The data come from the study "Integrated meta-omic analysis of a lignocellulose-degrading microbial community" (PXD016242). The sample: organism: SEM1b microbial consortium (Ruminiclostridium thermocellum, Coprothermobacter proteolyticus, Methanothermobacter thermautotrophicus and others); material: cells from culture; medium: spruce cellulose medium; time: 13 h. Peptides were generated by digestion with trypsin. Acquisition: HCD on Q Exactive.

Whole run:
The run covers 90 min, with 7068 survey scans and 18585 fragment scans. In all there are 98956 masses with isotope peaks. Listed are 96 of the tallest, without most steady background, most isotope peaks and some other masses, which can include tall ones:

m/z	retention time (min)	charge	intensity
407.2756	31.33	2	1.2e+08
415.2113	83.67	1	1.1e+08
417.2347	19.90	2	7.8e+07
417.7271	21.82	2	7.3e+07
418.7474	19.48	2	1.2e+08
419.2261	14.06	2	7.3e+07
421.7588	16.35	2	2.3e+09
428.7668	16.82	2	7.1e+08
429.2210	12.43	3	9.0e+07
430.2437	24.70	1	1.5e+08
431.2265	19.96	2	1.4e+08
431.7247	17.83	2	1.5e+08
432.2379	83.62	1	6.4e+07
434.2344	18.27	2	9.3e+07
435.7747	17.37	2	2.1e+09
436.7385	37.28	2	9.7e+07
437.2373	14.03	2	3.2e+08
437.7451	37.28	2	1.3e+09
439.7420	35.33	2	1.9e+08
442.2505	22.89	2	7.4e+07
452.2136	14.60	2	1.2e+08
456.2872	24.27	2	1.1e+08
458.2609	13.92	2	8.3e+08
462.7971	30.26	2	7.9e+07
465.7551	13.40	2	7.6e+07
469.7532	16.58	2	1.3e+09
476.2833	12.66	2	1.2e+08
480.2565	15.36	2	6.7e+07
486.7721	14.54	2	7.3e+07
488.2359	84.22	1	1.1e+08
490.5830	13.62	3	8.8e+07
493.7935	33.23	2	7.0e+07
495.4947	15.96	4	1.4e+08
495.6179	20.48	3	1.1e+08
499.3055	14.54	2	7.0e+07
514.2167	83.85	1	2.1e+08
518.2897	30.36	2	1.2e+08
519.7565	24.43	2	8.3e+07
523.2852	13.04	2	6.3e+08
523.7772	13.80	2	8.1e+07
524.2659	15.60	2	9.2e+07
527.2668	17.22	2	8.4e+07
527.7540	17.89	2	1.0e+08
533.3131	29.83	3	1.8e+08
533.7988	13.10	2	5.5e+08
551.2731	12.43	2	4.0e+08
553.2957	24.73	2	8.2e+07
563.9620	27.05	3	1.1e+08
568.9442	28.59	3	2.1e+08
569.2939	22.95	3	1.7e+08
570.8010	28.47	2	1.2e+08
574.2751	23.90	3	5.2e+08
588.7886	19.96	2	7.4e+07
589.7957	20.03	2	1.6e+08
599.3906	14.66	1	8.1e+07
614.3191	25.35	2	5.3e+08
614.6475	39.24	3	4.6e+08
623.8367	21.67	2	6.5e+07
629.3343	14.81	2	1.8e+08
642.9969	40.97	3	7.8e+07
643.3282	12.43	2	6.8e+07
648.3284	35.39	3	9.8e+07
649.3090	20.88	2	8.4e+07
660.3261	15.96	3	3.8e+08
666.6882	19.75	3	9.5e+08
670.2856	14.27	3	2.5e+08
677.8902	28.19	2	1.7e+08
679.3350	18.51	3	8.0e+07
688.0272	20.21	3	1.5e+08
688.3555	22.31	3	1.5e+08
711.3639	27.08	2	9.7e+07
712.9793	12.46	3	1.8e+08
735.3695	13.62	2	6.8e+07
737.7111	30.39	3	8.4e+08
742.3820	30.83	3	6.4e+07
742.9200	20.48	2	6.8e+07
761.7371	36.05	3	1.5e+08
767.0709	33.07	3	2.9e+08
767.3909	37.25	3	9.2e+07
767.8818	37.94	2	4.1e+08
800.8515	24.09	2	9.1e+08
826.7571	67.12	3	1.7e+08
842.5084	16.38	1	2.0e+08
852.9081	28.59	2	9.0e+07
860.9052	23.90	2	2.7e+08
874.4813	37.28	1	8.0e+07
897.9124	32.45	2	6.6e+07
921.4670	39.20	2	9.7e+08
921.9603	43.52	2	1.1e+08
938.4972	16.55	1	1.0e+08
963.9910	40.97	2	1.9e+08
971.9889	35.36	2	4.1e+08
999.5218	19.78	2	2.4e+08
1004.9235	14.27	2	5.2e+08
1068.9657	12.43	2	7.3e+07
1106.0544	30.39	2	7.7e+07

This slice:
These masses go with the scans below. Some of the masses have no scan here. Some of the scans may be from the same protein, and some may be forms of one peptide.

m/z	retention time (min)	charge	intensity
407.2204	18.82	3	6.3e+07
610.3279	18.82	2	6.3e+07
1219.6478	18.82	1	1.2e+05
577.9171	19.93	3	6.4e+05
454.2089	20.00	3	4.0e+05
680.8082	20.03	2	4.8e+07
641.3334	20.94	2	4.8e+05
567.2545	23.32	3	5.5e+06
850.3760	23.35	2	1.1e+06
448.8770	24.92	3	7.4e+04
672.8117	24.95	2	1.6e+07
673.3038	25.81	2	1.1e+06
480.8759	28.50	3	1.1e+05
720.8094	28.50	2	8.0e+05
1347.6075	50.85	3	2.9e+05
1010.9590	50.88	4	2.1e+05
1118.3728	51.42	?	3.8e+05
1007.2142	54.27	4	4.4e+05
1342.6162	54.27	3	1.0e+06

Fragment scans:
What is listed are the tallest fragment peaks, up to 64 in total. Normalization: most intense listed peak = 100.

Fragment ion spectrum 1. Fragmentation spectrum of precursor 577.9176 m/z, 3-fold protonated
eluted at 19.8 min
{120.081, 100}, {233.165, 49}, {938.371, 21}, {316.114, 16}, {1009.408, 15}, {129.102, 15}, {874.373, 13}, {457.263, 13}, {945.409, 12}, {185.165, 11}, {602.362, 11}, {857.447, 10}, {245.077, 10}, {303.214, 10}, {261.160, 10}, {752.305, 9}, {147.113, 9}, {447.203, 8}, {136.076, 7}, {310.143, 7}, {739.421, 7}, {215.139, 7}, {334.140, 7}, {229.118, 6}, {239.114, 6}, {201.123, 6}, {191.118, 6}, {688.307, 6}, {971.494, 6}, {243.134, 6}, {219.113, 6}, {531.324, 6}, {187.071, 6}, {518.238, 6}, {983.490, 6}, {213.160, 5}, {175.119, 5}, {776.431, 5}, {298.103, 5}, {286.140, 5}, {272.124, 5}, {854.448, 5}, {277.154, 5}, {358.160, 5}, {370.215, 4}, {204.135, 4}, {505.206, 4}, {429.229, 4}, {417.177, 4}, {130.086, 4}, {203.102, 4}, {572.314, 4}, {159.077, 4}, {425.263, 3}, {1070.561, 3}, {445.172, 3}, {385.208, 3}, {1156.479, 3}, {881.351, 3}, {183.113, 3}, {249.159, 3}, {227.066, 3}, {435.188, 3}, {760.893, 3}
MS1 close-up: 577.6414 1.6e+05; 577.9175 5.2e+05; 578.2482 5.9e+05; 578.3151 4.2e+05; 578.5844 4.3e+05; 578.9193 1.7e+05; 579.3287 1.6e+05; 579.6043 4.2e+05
Best candidate: FLEDAFAGESM(+15.99)AHM(+31.99)K
Estimated confidence: 90%
Also possible: none found
Fragment annotation:
ion	m/z
immonium F	120.081
a2	233.165
y8	938.371
int EDA	316.114
y9	1009.408
y1-H2O	129.102
y8-CH4SO	874.373
y9-CH4SO	945.409
int ED	245.077
b2	261.160
y6	752.305
y1	147.113
y3	447.203
y2	310.143
int LE-CO	215.139
int DAF	334.140
int AF-CO	191.118
y6-CH4SO	688.307
int LE	243.134
int AF	219.113
int DA	187.071
y4	518.238
int EDA-H2O	298.103
int LED	358.160
y9(2+)	505.206
y1-NH3	130.086
int DA-CO	159.077
y10	1156.479
y7	881.351
int ED-H2O	227.066

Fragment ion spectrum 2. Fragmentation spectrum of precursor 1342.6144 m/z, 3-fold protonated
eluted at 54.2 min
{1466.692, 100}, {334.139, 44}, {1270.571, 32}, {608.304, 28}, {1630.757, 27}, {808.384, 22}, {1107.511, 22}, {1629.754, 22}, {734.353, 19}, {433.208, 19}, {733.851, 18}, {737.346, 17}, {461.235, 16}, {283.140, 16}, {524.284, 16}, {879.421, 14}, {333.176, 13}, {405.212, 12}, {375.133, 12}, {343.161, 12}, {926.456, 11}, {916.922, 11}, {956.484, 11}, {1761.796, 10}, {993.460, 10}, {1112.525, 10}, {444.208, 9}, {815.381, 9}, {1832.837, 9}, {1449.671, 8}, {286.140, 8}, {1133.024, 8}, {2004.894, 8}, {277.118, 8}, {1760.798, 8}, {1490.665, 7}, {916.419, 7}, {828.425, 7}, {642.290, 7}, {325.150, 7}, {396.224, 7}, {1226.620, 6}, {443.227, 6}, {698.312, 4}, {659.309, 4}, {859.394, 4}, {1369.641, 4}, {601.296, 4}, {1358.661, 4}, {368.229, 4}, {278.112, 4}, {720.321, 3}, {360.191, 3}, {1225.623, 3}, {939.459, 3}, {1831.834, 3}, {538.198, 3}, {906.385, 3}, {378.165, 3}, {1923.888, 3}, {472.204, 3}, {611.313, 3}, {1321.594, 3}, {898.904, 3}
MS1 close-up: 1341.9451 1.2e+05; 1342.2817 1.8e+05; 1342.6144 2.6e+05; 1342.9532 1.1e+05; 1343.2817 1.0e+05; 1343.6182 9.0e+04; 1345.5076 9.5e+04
Best candidate: FGEVPANLQSSIDGETFEVNEMYPVYNNAAEFQGEK selected as M+2
Estimated confidence: 55%
Also possible: FGEVPANLQSSIDGETFEVN(+0.98)EMYPVYNNAAEFQGEK selected as M+1 (45%)
Fragment annotation (first sequence):
ion	m/z
y13	1466.692
b3	334.139
y11	1270.571
y5	608.304
y14+i	1630.757
y7	808.384
y10	1107.511
y14	1629.754
y13(2+)+i	734.353
b4	433.208
y13(2+)	733.851
y6	737.346
y4	461.235
int PAN	283.140
int PANLQ	524.284
y8	879.421
y3	333.176
a4	405.212
int NEM	375.133
int EVN	343.161
b9	956.484
y15+i	1761.796
y9	993.460
y4-NH3	444.208
y14(2+)	815.381
y13-NH3	1449.671
int GEV	286.140
int FE	277.118
y15	1760.798
b8	828.425
int EVN-H2O	325.150
int PANL	396.224
b12-H2O+i	1226.620
y4-H2O	443.227
b7-NH3	698.312
y12	1369.641
b6	601.296
b13	1358.661
int YN	278.112
y6-NH3	720.321
int YPV	360.191
b12-H2O	1225.623
b9-NH3	939.459
int NEMY	538.198
int ETF	378.165
int EVNE	472.204
int PANLQS	611.313

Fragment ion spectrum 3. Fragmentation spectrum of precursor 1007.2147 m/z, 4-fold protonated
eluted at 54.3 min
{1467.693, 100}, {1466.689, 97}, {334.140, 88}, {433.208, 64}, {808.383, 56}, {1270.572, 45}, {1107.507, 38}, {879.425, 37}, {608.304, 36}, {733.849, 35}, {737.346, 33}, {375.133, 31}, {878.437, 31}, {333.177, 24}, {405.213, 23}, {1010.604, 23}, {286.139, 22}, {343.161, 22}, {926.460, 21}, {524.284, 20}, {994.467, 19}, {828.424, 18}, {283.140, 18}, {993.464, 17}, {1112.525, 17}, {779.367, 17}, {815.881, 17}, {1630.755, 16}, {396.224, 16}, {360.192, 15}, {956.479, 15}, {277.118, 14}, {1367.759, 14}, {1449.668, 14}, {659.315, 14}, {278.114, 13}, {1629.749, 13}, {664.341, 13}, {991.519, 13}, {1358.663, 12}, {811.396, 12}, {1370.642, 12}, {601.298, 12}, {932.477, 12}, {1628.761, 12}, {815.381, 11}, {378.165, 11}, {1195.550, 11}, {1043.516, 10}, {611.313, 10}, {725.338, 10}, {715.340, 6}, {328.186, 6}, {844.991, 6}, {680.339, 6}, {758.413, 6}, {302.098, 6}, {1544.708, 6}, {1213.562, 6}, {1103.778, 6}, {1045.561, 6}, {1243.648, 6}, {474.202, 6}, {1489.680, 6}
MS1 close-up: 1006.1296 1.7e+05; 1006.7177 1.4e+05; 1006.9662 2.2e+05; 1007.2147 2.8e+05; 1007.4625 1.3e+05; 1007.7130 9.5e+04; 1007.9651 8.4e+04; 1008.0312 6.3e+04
Best candidate: FGEVPANLQSSIDGETFEVNEMYPVYNNAAEFQGEK selected as M+2
Estimated confidence: 95%
Also possible: none found
Fragment annotation:
ion	m/z
y13+i	1467.693
y13	1466.689
b3	334.140
b4	433.208
y7	808.383
y11	1270.572
y10	1107.507
y8	879.425
y5	608.304
y13(2+)	733.849
y6	737.346
int NEM	375.133
y3	333.177
a4	405.213
int GEV	286.139
int EVN	343.161
int PANLQ	524.284
y9+i	994.467
b8	828.424
int PAN	283.140
y9	993.464
y14(2+)+i	815.881
y14+i	1630.755
int PANL	396.224
int YPV	360.192
b9	956.479
int FE	277.118
y13-NH3	1449.668
int PVYNNA	659.315
int YN	278.114
y14	1629.749
b13	1358.663
b8-NH3	811.396
b6	601.298
y14(2+)	815.381
int ETF	378.165
b10	1043.516
int PANLQS	611.313
y13-NH3(2+)	725.338
b7	715.340
int DGE	302.098
int VNEM	474.202

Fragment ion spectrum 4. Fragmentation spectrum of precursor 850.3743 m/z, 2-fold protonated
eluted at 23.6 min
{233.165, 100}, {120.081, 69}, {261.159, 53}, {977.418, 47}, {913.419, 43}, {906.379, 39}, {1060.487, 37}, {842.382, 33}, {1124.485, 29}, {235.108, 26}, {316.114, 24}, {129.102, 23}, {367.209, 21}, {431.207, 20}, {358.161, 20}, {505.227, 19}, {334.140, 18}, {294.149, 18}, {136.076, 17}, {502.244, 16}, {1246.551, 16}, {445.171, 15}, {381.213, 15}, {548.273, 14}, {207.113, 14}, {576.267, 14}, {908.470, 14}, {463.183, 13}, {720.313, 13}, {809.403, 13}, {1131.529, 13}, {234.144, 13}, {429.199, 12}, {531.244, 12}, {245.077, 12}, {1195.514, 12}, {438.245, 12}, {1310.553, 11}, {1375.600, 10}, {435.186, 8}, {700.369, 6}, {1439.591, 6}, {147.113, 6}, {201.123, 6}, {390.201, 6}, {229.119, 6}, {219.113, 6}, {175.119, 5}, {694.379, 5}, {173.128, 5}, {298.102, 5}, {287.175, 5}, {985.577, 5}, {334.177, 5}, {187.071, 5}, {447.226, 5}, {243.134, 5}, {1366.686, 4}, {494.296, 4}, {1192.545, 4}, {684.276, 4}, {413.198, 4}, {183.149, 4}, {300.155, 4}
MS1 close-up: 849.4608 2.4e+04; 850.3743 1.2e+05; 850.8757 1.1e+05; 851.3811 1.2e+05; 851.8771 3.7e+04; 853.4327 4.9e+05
Relative to scan 1, the neutral mass is about 32.00 Da lighter. The peaks in common include scan 1's b2 and y1. Moved by the same mass: scan 1's y6 to 720.313, y8 to 906.379, y9 to 977.418, y10 to 1124.485.
Best candidate: FLEDAFAGESMAHM(+15.99)K
Estimated confidence: 99%
Also possible: none found
Fragment annotation:
ion	m/z
a2	233.165
immonium F	120.081
b2	261.159
y9	977.418
y9-CH4SO	913.419
y8	906.379
y10-CH4SO	1060.487
y8-CH4SO	842.382
y10	1124.485
int EDA	316.114
y1-H2O	129.102
y3-CH4SO	367.209
y3	431.207
int LED	358.161
b4	505.227
int DAF	334.140
y2	294.149
y4	502.244
y12-CH4SO	1246.551
a5	548.273
b5	576.267
int EDAF	463.183
y6	720.313
y11-CH4SO	1131.529
int LEDA	429.199
int ED	245.077
y11	1195.514
y4-CH4SO	438.245
y12	1310.553
y13-CH4SO	1375.600
y13	1439.591
y1	147.113
b3	390.201
int AF	219.113
int EDA-H2O	298.102
int DA	187.071
int LE	243.134
y3-H2O	413.198

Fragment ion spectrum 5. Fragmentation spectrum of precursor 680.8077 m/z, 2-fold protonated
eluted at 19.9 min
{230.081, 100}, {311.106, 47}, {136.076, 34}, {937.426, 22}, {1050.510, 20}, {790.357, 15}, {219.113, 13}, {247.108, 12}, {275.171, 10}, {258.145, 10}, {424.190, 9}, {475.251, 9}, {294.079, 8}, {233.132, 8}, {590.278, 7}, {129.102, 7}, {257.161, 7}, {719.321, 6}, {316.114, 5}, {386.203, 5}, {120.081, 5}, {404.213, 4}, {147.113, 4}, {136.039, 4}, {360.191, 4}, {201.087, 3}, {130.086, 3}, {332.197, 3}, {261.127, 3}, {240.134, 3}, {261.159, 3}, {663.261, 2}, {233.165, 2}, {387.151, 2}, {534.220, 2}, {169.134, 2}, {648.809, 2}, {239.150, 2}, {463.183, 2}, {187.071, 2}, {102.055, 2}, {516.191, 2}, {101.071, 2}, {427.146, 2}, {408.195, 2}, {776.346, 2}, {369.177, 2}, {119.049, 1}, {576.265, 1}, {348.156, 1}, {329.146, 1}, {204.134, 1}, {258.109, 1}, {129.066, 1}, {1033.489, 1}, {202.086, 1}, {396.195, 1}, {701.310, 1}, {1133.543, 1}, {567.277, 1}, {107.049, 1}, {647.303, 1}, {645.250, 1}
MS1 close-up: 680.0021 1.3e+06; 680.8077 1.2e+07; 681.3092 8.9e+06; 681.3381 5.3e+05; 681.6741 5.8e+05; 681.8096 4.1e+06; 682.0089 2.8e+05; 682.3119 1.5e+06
Best candidate: YM(+15.99)IFAEDAEQK
Estimated confidence: 99%
Also possible: none found
Fragment annotation:
ion	m/z
b2	311.106
immonium Y	136.076
y8	937.426
y9	1050.510
y7	790.357
int FA	219.113
b2-CH4SO	247.108
y2	275.171
y2-NH3	258.145
b3	424.190
y4	475.251
int M(+15.99)I-CO	233.132
y5	590.278
y1-H2O	129.102
y2-H2O	257.161
y6	719.321
int AED	316.114
y3-H2O	386.203
immonium F	120.081
y3	404.213
y1	147.113
b3-CH4SO	360.191
int AE	201.087
y1-NH3	130.086
int IFA	332.197
int M(+15.99)I	261.127
int IF	261.159
int IF-CO	233.165
int AEDA	387.151
precursor-CH4SO(2+)	648.809
int FAED	463.183
int DA	187.071
immonium E	102.055
immonium Q	101.071
int M(+15.99)IF	408.195
int FAE	348.156
int AEQ	329.146
int EQ	258.109
y9-NH3	1033.489
a3	396.195
y6-H2O	701.310
y10-CH4SO	1133.543

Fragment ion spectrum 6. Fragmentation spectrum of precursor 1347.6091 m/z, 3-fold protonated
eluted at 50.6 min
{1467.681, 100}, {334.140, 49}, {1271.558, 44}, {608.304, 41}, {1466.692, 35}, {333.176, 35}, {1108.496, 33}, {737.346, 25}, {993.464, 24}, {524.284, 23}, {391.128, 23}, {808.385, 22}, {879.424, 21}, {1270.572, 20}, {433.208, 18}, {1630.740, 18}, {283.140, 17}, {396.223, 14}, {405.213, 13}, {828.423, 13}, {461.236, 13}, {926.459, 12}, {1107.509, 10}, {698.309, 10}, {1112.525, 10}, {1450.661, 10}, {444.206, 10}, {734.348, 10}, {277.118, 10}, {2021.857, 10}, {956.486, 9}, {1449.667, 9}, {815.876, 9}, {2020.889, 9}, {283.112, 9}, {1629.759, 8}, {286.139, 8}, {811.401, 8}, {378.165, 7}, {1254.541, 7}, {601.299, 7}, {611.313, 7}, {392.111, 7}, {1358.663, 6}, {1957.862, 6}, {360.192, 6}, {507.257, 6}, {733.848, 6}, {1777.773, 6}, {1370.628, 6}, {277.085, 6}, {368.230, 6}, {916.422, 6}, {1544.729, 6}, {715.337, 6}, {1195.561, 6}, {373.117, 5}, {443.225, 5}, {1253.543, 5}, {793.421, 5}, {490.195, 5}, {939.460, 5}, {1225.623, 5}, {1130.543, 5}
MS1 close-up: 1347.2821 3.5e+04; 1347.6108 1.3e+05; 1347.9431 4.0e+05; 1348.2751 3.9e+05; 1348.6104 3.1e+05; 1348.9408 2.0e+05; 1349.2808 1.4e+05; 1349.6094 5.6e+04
Best candidate: FGEVPANLQSSIDGETFEVNEM(+15.99)YPVYN(+0.98)NAAEFQGEK
Estimated confidence: 90%
Also possible: none found
Fragment annotation:
ion	m/z
y13	1467.681
b3	334.140
y11	1271.558
y5	608.304
y3	333.176
y10	1108.496
y6	737.346
y9	993.464
int PANLQ	524.284
int NEM(+15.99)	391.128
y7	808.385
y8	879.424
b4	433.208
y14	1630.740
int PAN	283.140
int PANL	396.223
a4	405.213
b8	828.423
y4	461.236
b7-NH3	698.309
b11-H2O	1112.525
y13-NH3	1450.661
y4-NH3	444.206
y13(2+)	734.348
int FE	277.118
b9	956.486
y13-H2O	1449.667
y14(2+)	815.876
y17	2020.889
int GEV	286.139
b8-NH3	811.401
int ETF	378.165
y11-NH3	1254.541
b6	601.299
int PANLQS	611.313
b13	1358.663
int YPV	360.192
y15	1777.773
y12	1370.628
int EM(+15.99)	277.085
b15	1544.729
b7	715.337
int NEM(+15.99)-H2O	373.117
y4-H2O	443.225
y11-H2O	1253.543
int VNEM(+15.99)	490.195
b9-NH3	939.460
b12-H2O	1225.623
b11	1130.543

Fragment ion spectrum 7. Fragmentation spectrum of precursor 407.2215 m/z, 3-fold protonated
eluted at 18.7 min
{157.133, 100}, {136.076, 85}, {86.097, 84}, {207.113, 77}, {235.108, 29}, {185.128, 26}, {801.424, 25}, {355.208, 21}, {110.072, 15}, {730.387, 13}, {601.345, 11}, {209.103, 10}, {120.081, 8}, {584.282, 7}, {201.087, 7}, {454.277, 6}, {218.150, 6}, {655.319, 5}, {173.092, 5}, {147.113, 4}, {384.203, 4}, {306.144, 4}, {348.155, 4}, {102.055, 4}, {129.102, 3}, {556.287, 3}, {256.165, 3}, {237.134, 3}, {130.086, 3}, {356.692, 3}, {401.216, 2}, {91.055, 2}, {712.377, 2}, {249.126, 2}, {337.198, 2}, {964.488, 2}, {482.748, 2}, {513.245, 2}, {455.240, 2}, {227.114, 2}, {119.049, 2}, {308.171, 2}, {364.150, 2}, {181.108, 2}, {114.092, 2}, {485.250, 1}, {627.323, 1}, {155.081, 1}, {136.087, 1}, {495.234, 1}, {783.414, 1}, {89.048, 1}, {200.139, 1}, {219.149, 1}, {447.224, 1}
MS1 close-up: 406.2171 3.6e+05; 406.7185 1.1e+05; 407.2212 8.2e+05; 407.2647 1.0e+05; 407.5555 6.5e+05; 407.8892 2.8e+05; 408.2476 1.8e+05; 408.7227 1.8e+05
Best candidate: AIAYAEFVHAK
Estimated confidence: 99%
Also possible: none found
Fragment annotation:
ion	m/z
a2	157.133
immonium Y	136.076
immonium L/I	86.097
int AY-CO	207.113
int AY	235.108
b2	185.128
y7	801.424
y3	355.208
immonium H	110.072
y6	730.387
y5	601.345
int HA	209.103
immonium F	120.081
int AE	201.087
y4	454.277
y2	218.150
int AE-CO	173.092
y1	147.113
int FVH	384.203
int AYA	306.144
int AEF	348.155
immonium E	102.055
y1-H2O	129.102
b3	256.165
int VH	237.134
y1-NH3	130.086
y6-H2O(2+)	356.692
y7(2+)	401.216
y6-H2O	712.377
y3-H2O	337.198
y8	964.488
y8(2+)	482.748
int EFVH	513.245
int FVHA	455.240
int VHA	308.171
int YAE	364.150
int HA-CO	181.108
y7-H2O	783.414
y2-H2O	200.139
int AEFV	447.224

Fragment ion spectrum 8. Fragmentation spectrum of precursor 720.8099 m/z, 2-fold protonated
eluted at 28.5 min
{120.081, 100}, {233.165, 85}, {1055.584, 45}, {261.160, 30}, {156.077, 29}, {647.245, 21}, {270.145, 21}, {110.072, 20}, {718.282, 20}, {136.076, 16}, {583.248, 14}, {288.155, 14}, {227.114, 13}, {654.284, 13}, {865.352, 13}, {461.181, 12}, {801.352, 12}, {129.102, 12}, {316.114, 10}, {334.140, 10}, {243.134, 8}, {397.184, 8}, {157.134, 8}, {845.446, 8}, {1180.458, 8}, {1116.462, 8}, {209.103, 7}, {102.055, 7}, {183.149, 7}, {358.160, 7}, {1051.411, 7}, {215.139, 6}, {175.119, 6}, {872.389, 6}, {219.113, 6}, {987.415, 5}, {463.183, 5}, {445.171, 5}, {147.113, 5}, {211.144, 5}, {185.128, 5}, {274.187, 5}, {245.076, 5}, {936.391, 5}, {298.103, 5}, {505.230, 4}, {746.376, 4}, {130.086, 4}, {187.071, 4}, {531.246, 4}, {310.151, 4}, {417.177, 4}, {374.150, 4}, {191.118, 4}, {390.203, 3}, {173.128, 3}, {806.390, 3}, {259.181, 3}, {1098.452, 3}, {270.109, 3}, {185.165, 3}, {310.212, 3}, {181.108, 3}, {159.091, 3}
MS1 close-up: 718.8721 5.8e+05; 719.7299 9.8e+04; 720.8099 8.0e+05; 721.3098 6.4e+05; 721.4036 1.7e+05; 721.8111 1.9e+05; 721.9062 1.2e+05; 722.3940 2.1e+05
Relative to scan 4, this peptide measures about 259.13 Da lighter. Recurring here: that scan's b2, b3 and b4. Shifted by that mass: that scan's y6 to 461.181 (y4 here), y8 to 647.245 (y6 here), y9 to 718.282 (y7 here), y10 to 865.352 (y8 here), y11 to 936.391 (y9 here).
Best candidate: FLEDAFAGESM(+15.99)AH
Estimated confidence: 99%
Also possible: none found
Fragment annotation:
ion	m/z
immonium F	120.081
a2	233.165
b2	261.160
y1	156.077
y6	647.245
immonium H	110.072
y7	718.282
y6-CH4SO	583.248
y2	227.114
y7-CH4SO	654.284
y8	865.352
y4	461.181
y8-CH4SO	801.352
int EDA	316.114
int DAF	334.140
int LE	243.134
y4-CH4SO	397.184
y11	1180.458
y11-CH4SO	1116.462
y2-H2O	209.103
immonium E	102.055
int LED	358.160
y10	1051.411
int LE-CO	215.139
y9-CH4SO	872.389
int AF	219.113
y10-CH4SO	987.415
int EDAF	463.183
int ED	245.076
y9	936.391
int EDA-H2O	298.103
b4	505.230
int DA	187.071
y3-CH4SO	310.151
y3	374.150
int AF-CO	191.118
b3	390.203

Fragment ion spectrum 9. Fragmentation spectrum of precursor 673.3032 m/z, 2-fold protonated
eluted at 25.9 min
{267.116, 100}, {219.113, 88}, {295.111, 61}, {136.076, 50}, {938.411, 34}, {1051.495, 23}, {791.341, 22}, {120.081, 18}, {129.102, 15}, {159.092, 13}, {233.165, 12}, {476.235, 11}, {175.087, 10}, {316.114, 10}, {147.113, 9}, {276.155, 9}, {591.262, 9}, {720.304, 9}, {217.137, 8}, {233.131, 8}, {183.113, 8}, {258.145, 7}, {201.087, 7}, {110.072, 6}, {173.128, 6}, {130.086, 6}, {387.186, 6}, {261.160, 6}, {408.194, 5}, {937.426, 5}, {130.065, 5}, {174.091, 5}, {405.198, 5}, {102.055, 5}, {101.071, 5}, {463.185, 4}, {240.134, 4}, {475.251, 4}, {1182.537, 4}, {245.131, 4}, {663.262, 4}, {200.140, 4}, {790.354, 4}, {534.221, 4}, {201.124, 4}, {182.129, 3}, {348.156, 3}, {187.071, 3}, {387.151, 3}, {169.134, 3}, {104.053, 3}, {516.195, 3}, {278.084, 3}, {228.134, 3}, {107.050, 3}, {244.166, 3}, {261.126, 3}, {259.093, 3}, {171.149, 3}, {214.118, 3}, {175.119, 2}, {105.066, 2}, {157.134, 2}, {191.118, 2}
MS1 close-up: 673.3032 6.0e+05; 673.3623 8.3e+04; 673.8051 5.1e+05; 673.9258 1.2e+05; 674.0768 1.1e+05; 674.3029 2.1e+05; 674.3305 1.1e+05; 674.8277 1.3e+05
Best candidate: YMIFAEDAEQ(+0.98)K
Estimated confidence: 99%
Also possible: none found
Fragment annotation:
ion	m/z
a2	267.116
int FA	219.113
b2	295.111
immonium Y	136.076
y8	938.411
y9	1051.495
y7	791.341
immonium F	120.081
y1-H2O	129.102
int IF-CO	233.165
y4	476.235
int AED	316.114
y1	147.113
y2	276.155
y5	591.262
y6	720.304
int MI-CO	217.137
y2-H2O	258.145
int AE	201.087
y1-NH3	130.086
y3-H2O	387.186
int IF	261.160
b3	408.194
y3	405.198
immonium E	102.055
int FAED	463.185
y10	1182.537
int MI	245.131
int FAE	348.156
int DA	187.071
int AEDA	387.151
immonium M	104.053
int EQ(+0.98)	259.093
int FA-CO	191.118

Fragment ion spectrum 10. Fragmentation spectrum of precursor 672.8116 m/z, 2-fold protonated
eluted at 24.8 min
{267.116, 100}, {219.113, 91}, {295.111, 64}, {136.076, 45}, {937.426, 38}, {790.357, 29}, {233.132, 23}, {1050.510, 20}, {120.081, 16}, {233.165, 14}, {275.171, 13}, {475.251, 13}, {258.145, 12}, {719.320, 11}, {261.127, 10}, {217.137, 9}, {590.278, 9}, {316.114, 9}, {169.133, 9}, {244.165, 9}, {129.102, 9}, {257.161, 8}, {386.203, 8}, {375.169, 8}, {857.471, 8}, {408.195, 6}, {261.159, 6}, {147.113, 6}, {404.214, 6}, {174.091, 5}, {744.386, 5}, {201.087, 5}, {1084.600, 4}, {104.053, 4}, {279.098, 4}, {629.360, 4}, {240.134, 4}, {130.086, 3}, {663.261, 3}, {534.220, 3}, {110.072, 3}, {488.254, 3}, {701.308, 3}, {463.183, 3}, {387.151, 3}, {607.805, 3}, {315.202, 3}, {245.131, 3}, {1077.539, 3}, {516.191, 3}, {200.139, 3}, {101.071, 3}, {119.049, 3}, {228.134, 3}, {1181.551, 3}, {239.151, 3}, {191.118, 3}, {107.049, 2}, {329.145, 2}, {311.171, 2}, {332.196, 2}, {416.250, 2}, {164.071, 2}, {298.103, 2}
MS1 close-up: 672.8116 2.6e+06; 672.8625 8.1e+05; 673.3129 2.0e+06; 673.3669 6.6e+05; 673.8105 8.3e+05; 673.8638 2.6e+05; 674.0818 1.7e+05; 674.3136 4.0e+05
Compared with scan 9, the neutral mass is about 0.98 Da lighter. Recurring here: scan 9's b2, b3 and y1. Moved by the same mass: scan 9's y2 to 275.171, y3 to 404.214, y4 to 475.251, y5 to 590.278, y6 to 719.320.
Best candidate: YMIFAEDAEQK
Estimated confidence: 99%
Also possible: none found
Fragment annotation:
ion	m/z
a2	267.116
int FA	219.113
b2	295.111
immonium Y	136.076
y8	937.426
y7	790.357
y9	1050.510
immonium F	120.081
int IF-CO	233.165
y2	275.171
y4	475.251
y2-NH3	258.145
y6	719.320
int MI-CO	217.137
y5	590.278
int AED	316.114
y1-H2O	129.102
y2-H2O	257.161
y3-H2O	386.203
b3	408.195
int IF	261.159
y1	147.113
y3	404.214
int AE	201.087
immonium M	104.053
y1-NH3	130.086
y6-H2O	701.308
int FAED	463.183
int AEDA	387.151
int MI	245.131
immonium Q	101.071
y10	1181.551
int FA-CO	191.118
int AEQ	329.145
int IFA	332.196
int AED-H2O	298.103
Apparently also in the isolation window: M(+15.99)INIIDGGVTAPK (2+, m/z 672.86): y2 244.165, b2 261.127, y3 315.202, b3 375.169, y4 416.250, b4 488.254, y7 629.360, y8 744.386, y9 857.471, y11 1084.600

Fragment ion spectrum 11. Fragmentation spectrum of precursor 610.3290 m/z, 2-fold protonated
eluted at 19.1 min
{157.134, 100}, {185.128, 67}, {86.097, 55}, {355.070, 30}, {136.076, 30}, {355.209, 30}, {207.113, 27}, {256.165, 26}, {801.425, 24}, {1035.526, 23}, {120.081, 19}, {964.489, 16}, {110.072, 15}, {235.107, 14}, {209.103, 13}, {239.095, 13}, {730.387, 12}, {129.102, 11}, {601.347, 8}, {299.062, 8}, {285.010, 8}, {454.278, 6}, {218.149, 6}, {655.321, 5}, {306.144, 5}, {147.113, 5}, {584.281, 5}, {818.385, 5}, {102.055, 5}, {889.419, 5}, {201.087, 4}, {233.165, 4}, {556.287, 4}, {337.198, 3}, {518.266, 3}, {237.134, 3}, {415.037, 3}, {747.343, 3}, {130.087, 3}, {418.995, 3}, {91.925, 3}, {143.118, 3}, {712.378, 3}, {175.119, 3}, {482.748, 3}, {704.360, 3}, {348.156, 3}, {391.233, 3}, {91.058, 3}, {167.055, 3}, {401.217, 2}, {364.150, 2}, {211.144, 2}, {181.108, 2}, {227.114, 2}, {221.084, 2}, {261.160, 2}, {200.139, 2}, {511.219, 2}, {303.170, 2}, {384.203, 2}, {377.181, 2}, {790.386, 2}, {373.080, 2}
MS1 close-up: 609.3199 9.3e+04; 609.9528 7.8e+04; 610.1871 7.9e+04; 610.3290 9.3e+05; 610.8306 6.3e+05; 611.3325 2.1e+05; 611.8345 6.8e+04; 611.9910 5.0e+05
Same neutral mass as scan 7, at another charge and at about the same time. The peaks in common include scan 7's y3, y4, y5, y6, y7, y7(2+), y8 and y8(2+).
Best candidate: AIAYAEFVHAK
Estimated confidence: 99%
Also possible: none found
Fragment annotation:
ion	m/z
a2	157.134
b2	185.128
immonium L/I	86.097
immonium Y	136.076
y3	355.209
int AY-CO	207.113
b3	256.165
y7	801.425
y9	1035.526
immonium F	120.081
y8	964.489
immonium H	110.072
int AY	235.107
int HA	209.103
y6	730.387
y1-H2O	129.102
y5	601.347
y4	454.278
y2	218.149
int AYA	306.144
y1	147.113
immonium E	102.055
int AE	201.087
y3-H2O	337.198
y9(2+)	518.266
int VH	237.134
y1-NH3	130.087
y6-H2O	712.378
y8(2+)	482.748
int AEF	348.156
y7(2+)	401.217
int YAE	364.150
int HA-CO	181.108
y2-H2O	200.139
int YAEF	511.219
int FVH	384.203

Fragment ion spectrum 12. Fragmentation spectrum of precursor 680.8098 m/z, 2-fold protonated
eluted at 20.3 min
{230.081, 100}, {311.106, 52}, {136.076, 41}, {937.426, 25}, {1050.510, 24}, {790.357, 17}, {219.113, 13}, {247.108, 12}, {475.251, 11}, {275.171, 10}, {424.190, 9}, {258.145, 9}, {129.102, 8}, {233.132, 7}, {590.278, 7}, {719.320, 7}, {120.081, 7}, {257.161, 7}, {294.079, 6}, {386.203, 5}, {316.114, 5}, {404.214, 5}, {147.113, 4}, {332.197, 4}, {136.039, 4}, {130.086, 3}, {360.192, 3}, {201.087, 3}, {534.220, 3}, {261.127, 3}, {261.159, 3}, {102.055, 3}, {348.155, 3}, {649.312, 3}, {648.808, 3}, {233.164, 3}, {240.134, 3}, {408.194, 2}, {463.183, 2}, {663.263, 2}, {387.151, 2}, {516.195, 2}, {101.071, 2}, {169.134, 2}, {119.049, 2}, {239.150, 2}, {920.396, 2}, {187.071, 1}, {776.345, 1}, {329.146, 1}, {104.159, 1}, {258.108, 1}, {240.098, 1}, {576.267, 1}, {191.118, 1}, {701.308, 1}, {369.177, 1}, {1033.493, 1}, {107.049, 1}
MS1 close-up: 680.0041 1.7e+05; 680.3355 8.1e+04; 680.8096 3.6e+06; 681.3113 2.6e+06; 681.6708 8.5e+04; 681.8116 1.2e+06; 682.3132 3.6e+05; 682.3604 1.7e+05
The same precursor as scan 5 and at about the same time. Recurring here: that scan's y2, y3, y4, y5, y6, y7, y8 and y9.
Best candidate: YM(+15.99)IFAEDAEQK
Estimated confidence: 99%
Also possible: none found
Fragment annotation:
ion	m/z
b2	311.106
immonium Y	136.076
y8	937.426
y9	1050.510
y7	790.357
int FA	219.113
b2-CH4SO	247.108
y4	475.251
y2	275.171
b3	424.190
y2-NH3	258.145
y1-H2O	129.102
int M(+15.99)I-CO	233.132
y5	590.278
y6	719.320
immonium F	120.081
y2-H2O	257.161
y3-H2O	386.203
int AED	316.114
y3	404.214
y1	147.113
int IFA	332.197
y1-NH3	130.086
b3-CH4SO	360.192
int AE	201.087
int M(+15.99)I	261.127
int IF	261.159
immonium E	102.055
int FAE	348.155
precursor-CH4SO(2+)+i	649.312
precursor-CH4SO(2+)	648.808
int IF-CO	233.164
int M(+15.99)IF	408.194
int FAED	463.183
int AEDA	387.151
immonium Q	101.071
y8-NH3	920.396
int DA	187.071
int AEQ	329.146
int EQ	258.108
int EQ-H2O	240.098
int FA-CO	191.118
y6-H2O	701.308
y9-NH3	1033.493

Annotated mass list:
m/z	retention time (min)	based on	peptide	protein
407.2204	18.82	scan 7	AIAYAEFVHAK	Chain A, Rubrerythrin From Pyrococcus Furiosus (B5Y7T8)
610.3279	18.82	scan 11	AIAYAEFVHAK	Chain A, Rubrerythrin From Pyrococcus Furiosus (B5Y7T8)
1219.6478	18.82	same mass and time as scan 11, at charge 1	AIAYAEFVHAK	Chain A, Rubrerythrin From Pyrococcus Furiosus (B5Y7T8)
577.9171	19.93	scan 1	FLEDAFAGESM(+15.99)AHM(+31.99)K	Chain A, Rubrerythrin From Pyrococcus Furiosus (B5Y7T8)
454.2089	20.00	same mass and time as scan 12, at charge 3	YM(+15.99)IFAEDAEQK	Chain A, Rubrerythrin From Pyrococcus Furiosus (B5Y7T8)
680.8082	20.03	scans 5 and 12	YM(+15.99)IFAEDAEQK	Chain A, Rubrerythrin From Pyrococcus Furiosus (B5Y7T8)
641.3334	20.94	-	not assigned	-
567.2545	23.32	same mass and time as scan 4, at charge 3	FLEDAFAGESMAHM(+15.99)K	Chain A, Rubrerythrin From Pyrococcus Furiosus (B5Y7T8)
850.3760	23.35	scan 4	FLEDAFAGESMAHM(+15.99)K	Chain A, Rubrerythrin From Pyrococcus Furiosus (B5Y7T8)
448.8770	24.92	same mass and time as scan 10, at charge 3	YMIFAEDAEQK	Chain A, Rubrerythrin From Pyrococcus Furiosus (B5Y7T8)
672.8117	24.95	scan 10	YMIFAEDAEQK	Chain A, Rubrerythrin From Pyrococcus Furiosus (B5Y7T8)
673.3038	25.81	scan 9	YMIFAEDAEQ(+0.98)K	Chain A, Rubrerythrin From Pyrococcus Furiosus (B5Y7T8)
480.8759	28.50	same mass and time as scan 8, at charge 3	FLEDAFAGESM(+15.99)AH	Chain A, Rubrerythrin From Pyrococcus Furiosus (B5Y7T8)
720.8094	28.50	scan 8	FLEDAFAGESM(+15.99)AH	Chain A, Rubrerythrin From Pyrococcus Furiosus (B5Y7T8)
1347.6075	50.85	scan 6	FGEVPANLQSSIDGETFEVNEM(+15.99)YPVYN(+0.98)NAAEFQGEK	Chain A, Rubrerythrin From Pyrococcus Furiosus (B5Y7T8)
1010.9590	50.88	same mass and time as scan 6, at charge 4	FGEVPANLQSSIDGETFEVNEM(+15.99)YPVYN(+0.98)NAAEFQGEK	Chain A, Rubrerythrin From Pyrococcus Furiosus (B5Y7T8)
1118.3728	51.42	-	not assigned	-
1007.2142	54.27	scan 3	FGEVPANLQSSIDGETFEVNEMYPVYNNAAEFQGEK selected as M+2	Chain A, Rubrerythrin From Pyrococcus Furiosus (B5Y7T8)
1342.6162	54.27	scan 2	FGEVPANLQSSIDGETFEVNEMYPVYNNAAEFQGEK selected as M+2 (uncertain)	Chain A, Rubrerythrin From Pyrococcus Furiosus (B5Y7T8)

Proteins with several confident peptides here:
- Scans 1, 2, 3, 4, 5, 6, 7, 8, 9, 10, 11 and 12: 5 peptides of Chain A, Rubrerythrin From Pyrococcus Furiosus (COPRO5265_0476, B5Y7T8, Coprothermobacter proteolyticus). These scans cover residues 8-33, 44-54 and 63-98 of its 169 residues.